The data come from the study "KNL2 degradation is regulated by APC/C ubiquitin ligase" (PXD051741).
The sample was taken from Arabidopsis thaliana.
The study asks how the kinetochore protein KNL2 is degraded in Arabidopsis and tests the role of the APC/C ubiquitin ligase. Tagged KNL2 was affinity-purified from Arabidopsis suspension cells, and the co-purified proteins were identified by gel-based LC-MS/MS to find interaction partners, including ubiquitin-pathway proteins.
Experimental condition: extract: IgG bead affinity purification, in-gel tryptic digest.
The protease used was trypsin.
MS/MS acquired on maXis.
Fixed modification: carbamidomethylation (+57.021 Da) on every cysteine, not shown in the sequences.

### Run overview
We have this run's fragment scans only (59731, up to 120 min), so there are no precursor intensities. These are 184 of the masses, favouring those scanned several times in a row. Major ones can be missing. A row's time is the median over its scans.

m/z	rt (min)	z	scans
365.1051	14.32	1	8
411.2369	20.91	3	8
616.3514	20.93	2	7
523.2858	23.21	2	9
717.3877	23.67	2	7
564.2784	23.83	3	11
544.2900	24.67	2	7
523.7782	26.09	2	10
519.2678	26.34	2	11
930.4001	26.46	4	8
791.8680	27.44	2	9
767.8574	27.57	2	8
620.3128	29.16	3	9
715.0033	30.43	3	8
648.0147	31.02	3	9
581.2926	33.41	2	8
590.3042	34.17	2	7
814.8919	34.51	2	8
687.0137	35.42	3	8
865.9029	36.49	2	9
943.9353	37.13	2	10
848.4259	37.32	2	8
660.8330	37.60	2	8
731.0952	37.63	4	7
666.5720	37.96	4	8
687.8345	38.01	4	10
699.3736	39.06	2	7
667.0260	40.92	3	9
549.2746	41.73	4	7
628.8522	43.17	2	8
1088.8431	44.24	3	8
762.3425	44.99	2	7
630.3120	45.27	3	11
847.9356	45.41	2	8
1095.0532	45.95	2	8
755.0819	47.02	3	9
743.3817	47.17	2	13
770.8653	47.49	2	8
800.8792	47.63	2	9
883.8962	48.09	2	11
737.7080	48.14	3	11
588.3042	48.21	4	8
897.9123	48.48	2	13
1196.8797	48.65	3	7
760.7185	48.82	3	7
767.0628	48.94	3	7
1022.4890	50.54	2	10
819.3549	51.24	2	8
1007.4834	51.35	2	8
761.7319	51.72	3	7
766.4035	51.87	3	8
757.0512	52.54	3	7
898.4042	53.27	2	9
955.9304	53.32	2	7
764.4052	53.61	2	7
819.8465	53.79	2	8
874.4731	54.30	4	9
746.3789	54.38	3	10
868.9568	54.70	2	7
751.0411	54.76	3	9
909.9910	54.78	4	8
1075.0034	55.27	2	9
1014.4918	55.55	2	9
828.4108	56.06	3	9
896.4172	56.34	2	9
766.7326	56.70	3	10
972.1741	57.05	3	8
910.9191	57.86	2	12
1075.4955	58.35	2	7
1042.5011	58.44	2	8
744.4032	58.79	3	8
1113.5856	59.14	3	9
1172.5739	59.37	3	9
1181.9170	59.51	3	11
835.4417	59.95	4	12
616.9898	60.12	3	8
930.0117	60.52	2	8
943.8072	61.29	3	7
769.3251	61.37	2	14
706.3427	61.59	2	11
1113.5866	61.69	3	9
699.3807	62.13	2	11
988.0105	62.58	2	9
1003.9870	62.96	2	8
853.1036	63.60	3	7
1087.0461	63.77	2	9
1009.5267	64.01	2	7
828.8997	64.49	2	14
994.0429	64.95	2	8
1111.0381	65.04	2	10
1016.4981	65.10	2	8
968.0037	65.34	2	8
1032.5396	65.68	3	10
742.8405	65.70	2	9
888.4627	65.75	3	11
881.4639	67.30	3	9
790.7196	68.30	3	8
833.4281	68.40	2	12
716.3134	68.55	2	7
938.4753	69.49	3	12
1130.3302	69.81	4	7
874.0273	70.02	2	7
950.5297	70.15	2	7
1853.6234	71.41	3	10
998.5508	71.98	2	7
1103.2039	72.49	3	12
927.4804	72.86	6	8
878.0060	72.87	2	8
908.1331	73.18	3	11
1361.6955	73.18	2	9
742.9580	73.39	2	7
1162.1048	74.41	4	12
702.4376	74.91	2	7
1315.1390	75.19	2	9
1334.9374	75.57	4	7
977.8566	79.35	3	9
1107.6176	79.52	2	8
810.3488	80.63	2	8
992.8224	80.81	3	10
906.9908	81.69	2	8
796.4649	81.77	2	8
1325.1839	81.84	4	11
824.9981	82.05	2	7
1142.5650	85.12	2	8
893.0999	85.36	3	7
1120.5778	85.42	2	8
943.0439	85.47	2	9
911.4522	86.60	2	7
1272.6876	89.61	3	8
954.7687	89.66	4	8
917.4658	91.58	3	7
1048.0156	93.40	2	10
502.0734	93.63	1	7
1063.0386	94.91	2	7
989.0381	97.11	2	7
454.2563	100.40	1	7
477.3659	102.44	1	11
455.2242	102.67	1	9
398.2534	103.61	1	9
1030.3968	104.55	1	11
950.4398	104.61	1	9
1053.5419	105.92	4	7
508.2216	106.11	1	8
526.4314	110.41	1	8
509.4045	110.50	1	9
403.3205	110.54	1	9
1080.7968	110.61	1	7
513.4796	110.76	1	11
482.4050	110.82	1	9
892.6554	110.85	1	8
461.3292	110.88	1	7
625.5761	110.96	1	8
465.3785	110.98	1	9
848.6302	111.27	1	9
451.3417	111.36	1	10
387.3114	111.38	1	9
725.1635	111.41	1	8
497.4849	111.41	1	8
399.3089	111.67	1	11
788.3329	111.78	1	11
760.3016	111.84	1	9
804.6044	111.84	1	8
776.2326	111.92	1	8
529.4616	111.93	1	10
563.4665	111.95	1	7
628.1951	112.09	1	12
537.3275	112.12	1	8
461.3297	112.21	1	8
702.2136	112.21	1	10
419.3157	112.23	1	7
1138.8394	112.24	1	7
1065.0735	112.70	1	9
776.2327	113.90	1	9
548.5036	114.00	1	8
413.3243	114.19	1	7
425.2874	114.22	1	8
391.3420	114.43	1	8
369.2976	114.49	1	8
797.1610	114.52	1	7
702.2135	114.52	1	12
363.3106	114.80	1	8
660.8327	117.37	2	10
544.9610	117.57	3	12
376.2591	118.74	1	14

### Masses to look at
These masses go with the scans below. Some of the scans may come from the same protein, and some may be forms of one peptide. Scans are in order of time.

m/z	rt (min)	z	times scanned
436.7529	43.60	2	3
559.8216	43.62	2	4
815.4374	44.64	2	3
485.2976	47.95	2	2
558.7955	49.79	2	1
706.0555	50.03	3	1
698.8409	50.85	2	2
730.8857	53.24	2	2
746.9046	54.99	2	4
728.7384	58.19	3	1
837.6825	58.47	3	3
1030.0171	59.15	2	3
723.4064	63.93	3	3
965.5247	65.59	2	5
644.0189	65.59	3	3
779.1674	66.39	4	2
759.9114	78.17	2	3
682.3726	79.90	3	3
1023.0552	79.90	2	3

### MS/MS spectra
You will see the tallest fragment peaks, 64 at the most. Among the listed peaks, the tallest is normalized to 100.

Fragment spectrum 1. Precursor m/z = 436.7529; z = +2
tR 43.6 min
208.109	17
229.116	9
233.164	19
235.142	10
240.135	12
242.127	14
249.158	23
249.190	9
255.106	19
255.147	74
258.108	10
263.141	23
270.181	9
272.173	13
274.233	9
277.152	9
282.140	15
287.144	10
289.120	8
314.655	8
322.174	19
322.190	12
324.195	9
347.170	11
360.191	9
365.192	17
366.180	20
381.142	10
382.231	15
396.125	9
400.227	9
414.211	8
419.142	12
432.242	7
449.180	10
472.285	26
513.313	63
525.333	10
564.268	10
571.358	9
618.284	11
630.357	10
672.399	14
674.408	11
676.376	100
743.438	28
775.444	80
Peaks accounted for:
272.17: y2
400.23: y3
513.31: y4
676.38: y5
775.44: y6
360.19: b3
255.15: y2-NH3
235.14: internal VY-CO
249.16: internal YL-CO
263.14: internal VY
277.15: internal YL
Proposed peptide: PVYLQPR - very high

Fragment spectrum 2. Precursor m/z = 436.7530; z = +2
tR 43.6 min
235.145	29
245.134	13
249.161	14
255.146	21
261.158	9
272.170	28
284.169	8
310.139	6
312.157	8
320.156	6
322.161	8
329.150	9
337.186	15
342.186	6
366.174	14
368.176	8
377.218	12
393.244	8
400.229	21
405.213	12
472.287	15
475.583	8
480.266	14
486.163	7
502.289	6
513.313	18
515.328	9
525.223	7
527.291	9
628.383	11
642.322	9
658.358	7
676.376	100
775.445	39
The same precursor as scan 1 and at about the same time. Recurring here: scan 1's y2, y3, y4, y5 and y6.
Peaks accounted for:
272.17: y2
400.23: y3
513.31: y4
676.38: y5
775.45: y6
255.15: y2-NH3
405.21: internal YLQ
Proposed peptide: PVYLQPR - very high

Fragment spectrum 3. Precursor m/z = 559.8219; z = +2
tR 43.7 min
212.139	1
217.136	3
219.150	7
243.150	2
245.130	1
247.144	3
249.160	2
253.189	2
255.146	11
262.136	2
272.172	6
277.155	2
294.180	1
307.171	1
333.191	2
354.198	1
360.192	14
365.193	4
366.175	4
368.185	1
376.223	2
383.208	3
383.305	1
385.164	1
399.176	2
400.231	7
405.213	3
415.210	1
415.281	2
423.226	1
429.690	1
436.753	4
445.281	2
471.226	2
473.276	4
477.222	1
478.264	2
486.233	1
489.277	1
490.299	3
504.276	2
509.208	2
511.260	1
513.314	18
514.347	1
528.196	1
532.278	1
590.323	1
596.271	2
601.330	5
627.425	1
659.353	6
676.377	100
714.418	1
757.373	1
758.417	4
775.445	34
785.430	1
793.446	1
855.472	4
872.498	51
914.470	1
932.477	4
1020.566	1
Against scan 2, this peptide measures about 246.14 Da heavier. Recurring here: that scan's y2, y3, y4, y5 and y6.
Peaks accounted for:
272.17: y2
400.23: y3
513.31: y4
676.38: y5
775.45: y6
872.50: y7
436.75: y7++
247.14: b2
255.15: y2-NH3
383.21: y3-NH3
659.35: y5-NH3
758.42: y6-NH3
855.47: y7-NH3
219.15: a2
217.14: internal FP-CO
245.13: internal FP
249.16: internal YL-CO
277.16: internal YL
360.19: internal PVY
376.22: internal VYL
405.21: internal YLQ
473.28: internal PVYL
601.33: internal PVYLQ
Proposed peptide: VFPVYLQPR - very high

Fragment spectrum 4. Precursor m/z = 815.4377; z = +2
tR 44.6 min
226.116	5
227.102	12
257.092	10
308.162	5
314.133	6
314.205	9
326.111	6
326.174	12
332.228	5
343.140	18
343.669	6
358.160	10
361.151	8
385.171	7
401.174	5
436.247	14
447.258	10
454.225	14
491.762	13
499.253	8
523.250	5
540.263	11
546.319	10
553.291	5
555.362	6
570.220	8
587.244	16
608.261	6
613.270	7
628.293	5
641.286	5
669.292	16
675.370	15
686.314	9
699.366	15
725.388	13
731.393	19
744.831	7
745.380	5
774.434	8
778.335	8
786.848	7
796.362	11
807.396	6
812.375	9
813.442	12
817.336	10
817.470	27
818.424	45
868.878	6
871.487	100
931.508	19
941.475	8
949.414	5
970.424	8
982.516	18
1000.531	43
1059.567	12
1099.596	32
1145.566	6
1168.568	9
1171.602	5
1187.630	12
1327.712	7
Peaks accounted for:
731.39: y7
818.42: y8
931.51: y9
1059.57: y10
1187.63: y11
314.21: b3
699.37: b6
553.29: b5-H2O
Proposed peptide: SLLEQQISPSSVVDK - high

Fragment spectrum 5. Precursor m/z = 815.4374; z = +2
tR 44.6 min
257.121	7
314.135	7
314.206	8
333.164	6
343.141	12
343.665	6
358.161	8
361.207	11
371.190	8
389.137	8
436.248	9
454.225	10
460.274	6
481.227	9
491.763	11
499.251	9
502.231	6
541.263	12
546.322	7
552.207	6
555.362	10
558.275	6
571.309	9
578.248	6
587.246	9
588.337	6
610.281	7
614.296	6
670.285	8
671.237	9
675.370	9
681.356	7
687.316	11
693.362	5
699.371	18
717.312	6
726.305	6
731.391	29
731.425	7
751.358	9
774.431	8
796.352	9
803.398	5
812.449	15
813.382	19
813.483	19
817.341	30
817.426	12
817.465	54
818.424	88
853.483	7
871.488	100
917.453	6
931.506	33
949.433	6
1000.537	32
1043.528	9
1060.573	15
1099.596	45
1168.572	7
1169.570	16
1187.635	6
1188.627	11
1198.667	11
The same precursor as scan 4 and at about the same time. Shared peaks include scan 4's b3, b6, y7, y8, y9 and y11.
Peaks accounted for:
361.21: y3
460.27: y4
731.39: y7
818.42: y8
931.51: y9
1187.64: y11
314.21: b3
571.31: b5
699.37: b6
812.45: b7
681.36: b6-H2O
371.19: internal LEQ
499.25: internal LEQQ
Proposed peptide: SLLEQQISPSSVVDK - very high

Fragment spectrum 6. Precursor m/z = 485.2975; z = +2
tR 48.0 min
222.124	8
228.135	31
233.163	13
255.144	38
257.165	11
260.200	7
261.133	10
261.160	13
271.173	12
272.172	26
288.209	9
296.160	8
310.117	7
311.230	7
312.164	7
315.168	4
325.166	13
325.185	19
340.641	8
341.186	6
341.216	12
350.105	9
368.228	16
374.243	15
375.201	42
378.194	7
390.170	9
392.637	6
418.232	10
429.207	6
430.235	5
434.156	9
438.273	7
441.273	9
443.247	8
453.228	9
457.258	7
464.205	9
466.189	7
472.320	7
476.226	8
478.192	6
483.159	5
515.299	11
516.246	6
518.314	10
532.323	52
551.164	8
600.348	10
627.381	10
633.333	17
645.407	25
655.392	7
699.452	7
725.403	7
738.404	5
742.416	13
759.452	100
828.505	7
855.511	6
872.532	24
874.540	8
Peaks accounted for:
272.17: y2
532.32: y4
645.41: y5
759.45: y6
872.53: y7
325.19: b3
438.27: b4
255.14: y2-NH3
368.23: y3-NH3
515.30: y4-NH3
742.42: y6-NH3
855.51: y7-NH3
228.14: internal IN
233.16: internal IF-CO
261.16: internal IF
341.22: internal INI
374.24: internal IFL
375.20: internal NIF
Proposed peptide: PINIFLPR - very high

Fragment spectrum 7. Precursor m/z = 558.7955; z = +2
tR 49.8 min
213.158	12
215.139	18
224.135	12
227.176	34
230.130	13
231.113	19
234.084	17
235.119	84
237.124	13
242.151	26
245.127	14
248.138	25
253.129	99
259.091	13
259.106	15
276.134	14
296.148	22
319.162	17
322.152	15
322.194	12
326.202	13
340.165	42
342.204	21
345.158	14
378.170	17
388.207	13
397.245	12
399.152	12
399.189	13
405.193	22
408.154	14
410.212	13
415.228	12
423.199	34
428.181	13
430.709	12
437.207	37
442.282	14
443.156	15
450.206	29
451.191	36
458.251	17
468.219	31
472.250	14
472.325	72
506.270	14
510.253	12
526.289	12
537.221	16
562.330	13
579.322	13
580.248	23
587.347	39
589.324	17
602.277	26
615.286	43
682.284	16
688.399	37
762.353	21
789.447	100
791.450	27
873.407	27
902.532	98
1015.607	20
Peaks accounted for:
253.13: y2
340.17: y3
468.22: y4
615.29: y5
762.35: y6
227.18: b2
235.12: y2-H2O
322.15: y3-H2O
450.21: y4-H2O
451.19: y4-NH3
423.20: internal QFF
Proposed peptide: LLQFFQSPH - very high

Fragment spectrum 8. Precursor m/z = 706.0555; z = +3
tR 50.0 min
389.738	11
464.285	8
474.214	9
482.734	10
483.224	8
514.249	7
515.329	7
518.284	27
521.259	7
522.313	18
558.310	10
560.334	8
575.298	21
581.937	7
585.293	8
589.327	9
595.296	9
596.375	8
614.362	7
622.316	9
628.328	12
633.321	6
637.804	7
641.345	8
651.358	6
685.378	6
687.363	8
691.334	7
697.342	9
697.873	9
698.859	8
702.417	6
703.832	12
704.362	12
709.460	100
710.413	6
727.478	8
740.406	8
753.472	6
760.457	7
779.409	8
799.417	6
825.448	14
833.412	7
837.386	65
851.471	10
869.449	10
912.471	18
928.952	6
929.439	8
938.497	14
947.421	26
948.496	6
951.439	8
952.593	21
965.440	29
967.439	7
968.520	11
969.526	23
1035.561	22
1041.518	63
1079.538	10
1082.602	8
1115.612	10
Peaks accounted for:
522.31: y4
651.36: y5
851.47: y7
938.50: y8
1035.56: y9
518.28: y9++
740.41: b7
869.45: b8
968.52: b9
Proposed peptide: AAFVHLTEVLPSSIEPHLR - high

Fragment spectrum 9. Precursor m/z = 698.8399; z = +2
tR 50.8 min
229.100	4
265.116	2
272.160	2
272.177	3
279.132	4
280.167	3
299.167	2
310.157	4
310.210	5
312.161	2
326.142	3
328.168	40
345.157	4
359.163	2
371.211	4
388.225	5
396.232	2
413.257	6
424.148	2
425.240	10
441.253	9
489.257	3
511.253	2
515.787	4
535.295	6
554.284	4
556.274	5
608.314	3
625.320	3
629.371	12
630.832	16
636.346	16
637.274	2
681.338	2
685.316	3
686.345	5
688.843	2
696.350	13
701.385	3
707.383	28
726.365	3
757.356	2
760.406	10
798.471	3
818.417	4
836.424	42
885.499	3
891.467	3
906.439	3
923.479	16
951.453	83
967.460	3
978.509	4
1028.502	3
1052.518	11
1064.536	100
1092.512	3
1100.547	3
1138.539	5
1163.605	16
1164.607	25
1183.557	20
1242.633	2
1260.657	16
Peaks accounted for:
388.23: y3
629.37: y5
760.41: y6
923.48: y7
1052.52: y8
1183.56: y9
345.16: b3
637.27: b5
371.21: y3-NH3
906.44: y7-NH3
Proposed peptide: NVMEYMLQVNR - high

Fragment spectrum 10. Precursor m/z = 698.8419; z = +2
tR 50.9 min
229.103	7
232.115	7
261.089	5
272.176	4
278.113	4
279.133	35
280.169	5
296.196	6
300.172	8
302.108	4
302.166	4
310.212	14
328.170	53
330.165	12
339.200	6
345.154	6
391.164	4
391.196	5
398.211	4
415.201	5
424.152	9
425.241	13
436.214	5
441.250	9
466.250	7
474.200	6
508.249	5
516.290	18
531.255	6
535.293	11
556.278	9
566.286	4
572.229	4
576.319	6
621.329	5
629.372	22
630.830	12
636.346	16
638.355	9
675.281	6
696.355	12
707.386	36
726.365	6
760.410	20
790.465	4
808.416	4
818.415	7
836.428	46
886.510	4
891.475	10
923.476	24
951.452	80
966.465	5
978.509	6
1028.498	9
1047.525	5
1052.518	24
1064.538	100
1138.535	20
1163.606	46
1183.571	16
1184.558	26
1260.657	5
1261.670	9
Same precursor as scan 9 and at about the same time. Recurring here: scan 9's b3, y5, y6, y7, y8 and y9.
Peaks accounted for:
516.29: y4
629.37: y5
760.41: y6
923.48: y7
1052.52: y8
1183.57: y9
345.15: b3
474.20: b4
Proposed peptide: NVMEYMLQVNR - high

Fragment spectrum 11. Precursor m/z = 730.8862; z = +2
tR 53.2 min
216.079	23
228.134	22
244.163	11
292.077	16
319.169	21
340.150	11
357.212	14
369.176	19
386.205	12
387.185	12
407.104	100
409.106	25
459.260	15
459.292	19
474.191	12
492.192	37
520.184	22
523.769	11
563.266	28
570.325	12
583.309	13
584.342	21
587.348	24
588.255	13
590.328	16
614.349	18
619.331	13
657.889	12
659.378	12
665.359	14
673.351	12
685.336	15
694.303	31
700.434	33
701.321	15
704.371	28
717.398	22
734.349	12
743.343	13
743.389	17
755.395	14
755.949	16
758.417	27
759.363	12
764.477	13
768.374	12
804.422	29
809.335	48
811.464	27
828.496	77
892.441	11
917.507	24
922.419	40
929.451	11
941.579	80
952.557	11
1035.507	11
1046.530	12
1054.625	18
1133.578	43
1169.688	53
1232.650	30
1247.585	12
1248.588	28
Peaks accounted for:
459.29: y4
587.35: y5
700.43: y6
828.50: y7
941.58: y8
1169.69: y10
292.08: b2
407.10: b3
520.18: b4
570.33: y5-NH3
811.46: y7-NH3
492.19: a4
Proposed peptide: CMDIIQLQQLAK - low / CMDILQLQQLAK - low
These differ only by I and L, which have the same mass.

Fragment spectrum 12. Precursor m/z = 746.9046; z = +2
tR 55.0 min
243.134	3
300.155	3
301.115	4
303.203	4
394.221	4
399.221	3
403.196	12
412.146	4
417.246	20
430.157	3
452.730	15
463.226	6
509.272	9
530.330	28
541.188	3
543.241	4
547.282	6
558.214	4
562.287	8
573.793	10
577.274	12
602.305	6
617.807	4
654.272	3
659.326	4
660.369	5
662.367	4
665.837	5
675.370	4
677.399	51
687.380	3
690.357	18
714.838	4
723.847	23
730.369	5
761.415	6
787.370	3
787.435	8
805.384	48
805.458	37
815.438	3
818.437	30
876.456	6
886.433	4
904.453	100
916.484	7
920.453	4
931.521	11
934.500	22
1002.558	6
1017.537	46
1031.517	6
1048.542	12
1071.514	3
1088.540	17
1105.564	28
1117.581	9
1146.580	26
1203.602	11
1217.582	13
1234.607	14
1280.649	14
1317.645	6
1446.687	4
Peaks accounted for:
547.28: y5
660.37: y6
761.42: y7
818.44: y8
931.52: y9
1002.56: y10
1117.58: y11
1280.65: y12
690.36: y13++
562.29: b5
675.37: b6
Proposed peptide: IVYDAIGTLADSVR - high

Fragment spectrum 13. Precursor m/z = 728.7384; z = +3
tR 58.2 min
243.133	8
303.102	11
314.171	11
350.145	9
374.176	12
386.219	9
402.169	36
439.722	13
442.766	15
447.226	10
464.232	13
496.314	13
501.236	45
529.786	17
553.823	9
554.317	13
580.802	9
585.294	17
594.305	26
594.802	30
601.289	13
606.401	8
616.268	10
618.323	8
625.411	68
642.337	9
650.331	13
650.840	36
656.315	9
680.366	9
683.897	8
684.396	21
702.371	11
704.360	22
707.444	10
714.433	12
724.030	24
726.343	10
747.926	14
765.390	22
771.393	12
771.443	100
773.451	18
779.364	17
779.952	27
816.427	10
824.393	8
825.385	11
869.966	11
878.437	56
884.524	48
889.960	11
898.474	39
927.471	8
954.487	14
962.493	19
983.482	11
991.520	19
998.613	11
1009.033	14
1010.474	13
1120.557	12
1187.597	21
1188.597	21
Peaks accounted for:
771.44: y7
386.22: y7++
884.52: y8
442.77: y8++
529.79: b9++
1187.60: b10
594.31: b10++
650.84: b11++
707.44: y7-CH4SO
765.39: b7-NH3
927.47: b8-H2O
464.23: b8-H2O++
585.29: b10-H2O++
642.34: b11-NH3++
594.80: b10++ 13C
1188.60: b10 13C
Proposed peptide: EELNKPAYLEILM(ox)PPLVAK - low

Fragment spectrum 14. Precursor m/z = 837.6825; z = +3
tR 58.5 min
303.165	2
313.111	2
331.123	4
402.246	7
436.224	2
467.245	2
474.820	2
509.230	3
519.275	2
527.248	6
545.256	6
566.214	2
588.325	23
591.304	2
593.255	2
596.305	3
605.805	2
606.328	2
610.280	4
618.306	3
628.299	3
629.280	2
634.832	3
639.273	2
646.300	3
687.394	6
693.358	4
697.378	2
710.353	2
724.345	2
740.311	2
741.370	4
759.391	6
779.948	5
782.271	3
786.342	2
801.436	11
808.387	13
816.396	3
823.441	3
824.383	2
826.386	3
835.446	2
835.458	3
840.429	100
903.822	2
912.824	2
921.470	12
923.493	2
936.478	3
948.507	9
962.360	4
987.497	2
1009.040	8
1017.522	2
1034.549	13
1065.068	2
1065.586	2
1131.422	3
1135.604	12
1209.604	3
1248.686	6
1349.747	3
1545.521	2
Peaks accounted for:
402.25: y3
588.33: y4
687.39: y5
801.44: y6
948.51: y7
639.27: b6
786.34: b7
1131.42: b10
566.21: b10++
782.27: b14++
912.82: b16++
962.36: b17++
1017.52: y8-H2O
1545.52: b14-H2O
903.82: b16-H2O++
Proposed peptide: LHGSEDFDDDDDDSFNVWNLR - high

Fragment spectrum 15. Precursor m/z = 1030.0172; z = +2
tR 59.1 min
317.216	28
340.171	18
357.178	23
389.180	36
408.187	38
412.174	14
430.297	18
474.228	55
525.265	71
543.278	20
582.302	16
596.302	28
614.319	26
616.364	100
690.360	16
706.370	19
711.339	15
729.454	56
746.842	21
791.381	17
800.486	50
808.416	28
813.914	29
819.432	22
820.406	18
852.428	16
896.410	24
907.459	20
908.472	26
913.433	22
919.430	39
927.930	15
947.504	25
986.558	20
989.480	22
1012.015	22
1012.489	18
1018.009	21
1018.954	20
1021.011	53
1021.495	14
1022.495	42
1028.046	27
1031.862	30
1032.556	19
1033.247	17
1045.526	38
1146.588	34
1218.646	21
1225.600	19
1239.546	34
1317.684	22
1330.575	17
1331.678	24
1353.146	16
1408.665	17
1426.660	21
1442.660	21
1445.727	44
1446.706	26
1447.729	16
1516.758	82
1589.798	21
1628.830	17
Peaks accounted for:
317.22: y3
430.30: y4
616.36: y6
729.45: y7
800.49: y8
986.56: y9
1146.59: y10
1331.68: y12
1445.73: y13
1516.76: y14
808.42: y15++
908.47: y17++
357.18: b3
543.28: b5
614.32: b6
913.43: b9
1330.58: b12
525.27: b5-H2O
596.30: b6-H2O
711.34: b7-NH3
896.41: b9-NH3
1426.66: b13-NH3
1021.01: precursor-H2O++
1021.50: precursor-NH3++
Proposed peptide: ENLSVANNACWAIGELAVK - very high

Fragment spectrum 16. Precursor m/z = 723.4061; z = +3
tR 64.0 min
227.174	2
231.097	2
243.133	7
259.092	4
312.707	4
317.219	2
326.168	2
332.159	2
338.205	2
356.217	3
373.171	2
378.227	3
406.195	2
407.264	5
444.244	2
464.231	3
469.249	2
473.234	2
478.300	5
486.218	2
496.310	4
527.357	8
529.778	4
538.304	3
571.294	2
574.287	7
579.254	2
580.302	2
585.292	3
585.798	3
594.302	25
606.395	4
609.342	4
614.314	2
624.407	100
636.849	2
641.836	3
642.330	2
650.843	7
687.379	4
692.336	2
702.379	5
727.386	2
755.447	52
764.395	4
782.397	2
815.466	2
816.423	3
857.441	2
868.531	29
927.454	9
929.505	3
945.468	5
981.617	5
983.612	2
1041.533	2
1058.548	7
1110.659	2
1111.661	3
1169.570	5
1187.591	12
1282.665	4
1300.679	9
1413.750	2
Peaks accounted for:
317.22: y3
527.36: y5
624.41: y6
312.71: y6++
755.45: y7
378.23: y7++
868.53: y8
981.62: y9
1110.66: y10
259.09: b2
486.22: b4
614.31: b5
782.40: b7
945.47: b8
473.23: b8++
1058.55: b9
529.78: b9++
1187.59: b10
594.30: b10++
1300.68: b11
650.84: b11++
1413.75: b12
764.40: b7-H2O
927.45: b8-H2O
464.23: b8-H2O++
1041.53: b9-NH3
1169.57: b10-H2O
585.29: b10-H2O++
1282.67: b11-H2O
641.84: b11-H2O++
642.33: b11-NH3++
231.10: a2
227.17: internal IL
243.13: internal EL
332.16: internal PAY
338.21: internal LEI-H2O
356.22: internal LEI
406.20: internal YLE
407.26: internal PPLV
478.30: internal PPLVA
574.29: internal PAYLE
585.80: b10-H2O++ 13C
1111.66: y10 13C
Proposed peptide: EELNKPAYLEILMPPLVAK - very high

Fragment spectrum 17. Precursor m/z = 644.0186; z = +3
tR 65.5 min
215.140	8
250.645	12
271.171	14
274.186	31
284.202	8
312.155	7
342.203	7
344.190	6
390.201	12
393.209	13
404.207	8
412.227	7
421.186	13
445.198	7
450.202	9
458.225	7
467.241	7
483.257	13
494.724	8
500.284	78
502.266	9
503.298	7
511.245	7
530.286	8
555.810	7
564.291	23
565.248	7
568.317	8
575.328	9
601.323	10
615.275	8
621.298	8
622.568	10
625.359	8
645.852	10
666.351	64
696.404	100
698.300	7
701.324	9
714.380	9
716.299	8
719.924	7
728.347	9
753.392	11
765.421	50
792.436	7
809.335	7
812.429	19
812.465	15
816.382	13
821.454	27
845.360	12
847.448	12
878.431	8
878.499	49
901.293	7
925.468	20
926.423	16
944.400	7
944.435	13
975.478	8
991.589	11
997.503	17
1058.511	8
Peaks accounted for:
274.19: y2
500.28: y4
250.65: y4++
696.40: y6
925.47: y8
575.33: b5
821.45: b7
483.26: y4-NH3
312.16: internal DPV
Proposed peptide: YLQGLFVLANDPVPEVR - high

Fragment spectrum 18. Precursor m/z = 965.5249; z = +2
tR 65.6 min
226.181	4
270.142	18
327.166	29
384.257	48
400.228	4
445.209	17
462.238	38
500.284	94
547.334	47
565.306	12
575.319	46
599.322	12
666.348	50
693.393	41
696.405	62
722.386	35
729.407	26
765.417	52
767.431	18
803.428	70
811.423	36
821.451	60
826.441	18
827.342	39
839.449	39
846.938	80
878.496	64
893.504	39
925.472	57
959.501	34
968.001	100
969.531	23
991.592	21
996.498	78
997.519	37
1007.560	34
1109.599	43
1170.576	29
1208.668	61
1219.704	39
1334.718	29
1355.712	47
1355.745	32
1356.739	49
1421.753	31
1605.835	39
The same neutral mass as scan 17, in a different charge state and at about the same time. Recurring here: that scan's b5, b7, y4, y6 and y8.
Peaks accounted for:
500.28: y4
696.41: y6
811.42: y7
925.47: y8
996.50: y9
1109.60: y10
1208.67: y11
1355.75: y12
462.24: b4
575.32: b5
722.39: b6
821.45: b7
445.21: b4-NH3
1356.74: y12 13C
Proposed peptide: YLQGLFVLANDPVPEVR - very high

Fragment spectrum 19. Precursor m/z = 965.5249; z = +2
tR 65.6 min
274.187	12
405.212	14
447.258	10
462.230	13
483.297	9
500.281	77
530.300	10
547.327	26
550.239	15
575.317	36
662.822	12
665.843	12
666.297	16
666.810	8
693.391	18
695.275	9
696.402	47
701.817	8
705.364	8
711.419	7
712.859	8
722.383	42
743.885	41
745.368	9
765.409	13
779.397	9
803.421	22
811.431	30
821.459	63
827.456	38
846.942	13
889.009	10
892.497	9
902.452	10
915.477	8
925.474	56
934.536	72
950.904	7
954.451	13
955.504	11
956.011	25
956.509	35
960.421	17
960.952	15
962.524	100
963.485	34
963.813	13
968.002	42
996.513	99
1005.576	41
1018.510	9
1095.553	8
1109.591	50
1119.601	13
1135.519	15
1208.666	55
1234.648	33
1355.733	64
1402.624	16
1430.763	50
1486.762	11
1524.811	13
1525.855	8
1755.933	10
The same precursor as scan 18 and at about the same time. Shared peaks include scan 18's y4, y6, y7, y8, y9, y10, y11 and y12.
Peaks accounted for:
274.19: y2
500.28: y4
696.40: y6
811.43: y7
925.47: y8
996.51: y9
1109.59: y10
1208.67: y11
1355.73: y12
1525.86: y14
827.46: y15++
405.21: b3
462.23: b4
575.32: b5
722.38: b6
821.46: b7
934.54: b8
1005.58: b9
1234.65: b11
1430.76: b13
1755.93: b16
705.36: b6-NH3
547.33: a5
956.51: precursor-H2O++
Proposed peptide: YLQGLFVLANDPVPEVR - very high

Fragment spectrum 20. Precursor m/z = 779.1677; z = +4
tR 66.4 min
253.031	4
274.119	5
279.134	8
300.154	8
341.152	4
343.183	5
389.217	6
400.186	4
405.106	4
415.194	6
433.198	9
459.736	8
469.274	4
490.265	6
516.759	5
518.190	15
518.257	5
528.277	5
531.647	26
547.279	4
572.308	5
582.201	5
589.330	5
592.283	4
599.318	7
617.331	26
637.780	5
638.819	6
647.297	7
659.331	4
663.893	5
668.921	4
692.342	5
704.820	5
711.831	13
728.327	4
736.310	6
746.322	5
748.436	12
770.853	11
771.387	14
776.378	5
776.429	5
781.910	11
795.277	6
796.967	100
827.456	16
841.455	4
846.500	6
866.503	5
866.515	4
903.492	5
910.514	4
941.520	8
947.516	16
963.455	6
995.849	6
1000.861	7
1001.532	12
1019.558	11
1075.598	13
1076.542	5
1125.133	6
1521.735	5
Peaks accounted for:
748.44: y13++
796.97: y14++
531.65: y14+++
846.50: y15++
1075.60: y19++
1125.13: y20++
947.52: y25+++
1000.86: y26+++
274.12: b2
518.19: b4
728.33: b6
433.20: b7++
711.83: b12++
1521.74: b13
405.11: internal CED
Proposed peptide: ICEDIPHVLDTEVPGLAERPINIFLPR - high

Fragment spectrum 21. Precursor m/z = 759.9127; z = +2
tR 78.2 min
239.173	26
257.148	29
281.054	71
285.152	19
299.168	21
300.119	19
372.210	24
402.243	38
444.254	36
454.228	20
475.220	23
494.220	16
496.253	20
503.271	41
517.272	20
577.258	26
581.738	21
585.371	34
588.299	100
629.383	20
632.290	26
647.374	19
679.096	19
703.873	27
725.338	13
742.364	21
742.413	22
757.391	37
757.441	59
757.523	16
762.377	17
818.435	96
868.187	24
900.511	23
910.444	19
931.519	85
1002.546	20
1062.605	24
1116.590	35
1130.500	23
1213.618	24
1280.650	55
Peaks accounted for:
818.44: y8
931.52: y9
1002.55: y10
1280.65: y12
239.17: b2
402.24: b3
517.27: b4
588.30: b5
372.21: y7-H2O++
Proposed peptide: (+26)-IVYDAIGTLADSVR - low

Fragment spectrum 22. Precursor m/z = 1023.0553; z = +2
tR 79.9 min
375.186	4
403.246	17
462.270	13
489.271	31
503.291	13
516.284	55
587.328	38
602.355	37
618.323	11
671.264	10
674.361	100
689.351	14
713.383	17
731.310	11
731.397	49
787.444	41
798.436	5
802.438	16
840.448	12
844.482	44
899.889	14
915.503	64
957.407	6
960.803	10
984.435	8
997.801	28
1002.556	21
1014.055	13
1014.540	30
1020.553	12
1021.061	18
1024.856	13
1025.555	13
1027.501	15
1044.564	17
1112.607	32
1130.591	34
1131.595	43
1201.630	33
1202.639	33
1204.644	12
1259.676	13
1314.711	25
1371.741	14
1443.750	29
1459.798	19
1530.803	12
Peaks accounted for:
516.28: y4
587.33: y5
674.36: y6
787.44: y7
1201.63: y11
1314.71: y12
1443.75: y13
489.27: b4
602.36: b5
731.40: b6
844.48: b7
915.50: b8
1002.56: b9
1130.59: b10
1371.74: b12
1025.56: y9-H2O
713.38: b6-H2O
1112.61: b10-H2O
1014.06: precursor-H2O++
1014.54: precursor-NH3++
1131.60: b10 13C
1202.64: y11 13C
Proposed peptide: LLDFLEIASQQLSANLNR - very high

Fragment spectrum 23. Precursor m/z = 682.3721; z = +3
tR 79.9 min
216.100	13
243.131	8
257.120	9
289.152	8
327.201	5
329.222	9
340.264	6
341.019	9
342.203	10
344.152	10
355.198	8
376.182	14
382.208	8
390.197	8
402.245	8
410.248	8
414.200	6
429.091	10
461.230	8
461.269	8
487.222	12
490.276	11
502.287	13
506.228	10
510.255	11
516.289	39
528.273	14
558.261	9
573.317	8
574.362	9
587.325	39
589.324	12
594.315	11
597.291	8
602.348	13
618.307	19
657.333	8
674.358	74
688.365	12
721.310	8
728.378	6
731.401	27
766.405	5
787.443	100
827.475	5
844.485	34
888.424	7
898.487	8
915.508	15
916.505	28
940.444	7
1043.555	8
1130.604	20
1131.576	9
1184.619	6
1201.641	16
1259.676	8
Same neutral mass as scan 22, in a different charge state and at about the same time. The peaks in common include scan 22's b7, b8, b10, y4, y5, y6, y7 and y11.
Peaks accounted for:
402.25: y3
516.29: y4
587.33: y5
674.36: y6
787.44: y7
1043.56: y9
1201.64: y11
342.20: b3
602.35: b5
731.40: b6
844.49: b7
915.51: b8
1130.60: b10
657.33: y6-NH3
898.49: y8-NH3
1184.62: y11-NH3
574.36: a5
243.13: internal LE
Proposed peptide: LLDFLEIASQQLSANLNR - very high

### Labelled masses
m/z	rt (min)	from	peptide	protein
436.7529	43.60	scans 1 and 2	PVYLQPR	TRN1
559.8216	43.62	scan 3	VFPVYLQPR	TRN1
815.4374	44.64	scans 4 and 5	SLLEQQISPSSVVDK	TRN1
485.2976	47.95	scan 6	PINIFLPR	TRN1
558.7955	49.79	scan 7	LLQFFQSPH	TRN1
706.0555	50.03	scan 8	AAFVHLTEVLPSSIEPHLR	TRN1
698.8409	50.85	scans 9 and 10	NVMEYMLQVNR	TRN1
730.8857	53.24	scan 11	CMDIIQLQQLAK (I or L uncertain)	TRN1
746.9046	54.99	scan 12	IVYDAIGTLADSVR	TRN1
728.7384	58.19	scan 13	EELNKPAYLEILM(ox)PPLVAK (uncertain)	TRN1, if the peptide is right
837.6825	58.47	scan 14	LHGSEDFDDDDDDSFNVWNLR	TRN1
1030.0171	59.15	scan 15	ENLSVANNACWAIGELAVK	TRN1
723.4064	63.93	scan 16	EELNKPAYLEILMPPLVAK	TRN1
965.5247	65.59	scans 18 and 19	YLQGLFVLANDPVPEVR	TRN1
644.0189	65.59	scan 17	YLQGLFVLANDPVPEVR	TRN1
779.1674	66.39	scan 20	ICEDIPHVLDTEVPGLAERPINIFLPR	TRN1
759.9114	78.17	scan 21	(+26)-IVYDAIGTLADSVR (only a guess)	TRN1, if the peptide is right
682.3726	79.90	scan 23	LLDFLEIASQQLSANLNR	TRN1
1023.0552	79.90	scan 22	LLDFLEIASQQLSANLNR	TRN1

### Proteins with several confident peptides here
- Scans 1, 2, 3, 4, 5, 6, 7, 8, 9, 10, 11, 12, 14, 15, 16, 17, 18, 19, 20, 22 and 23: 15 peptides of Transportin-1 (TRN1, Q8H0U4). These scans cover residues 20-34, 159-194, 223-239, 244-273, 349-369, 540-572, 612-623 and 694-739 of its 891 residues. Scans 13 and 21 may belong here too.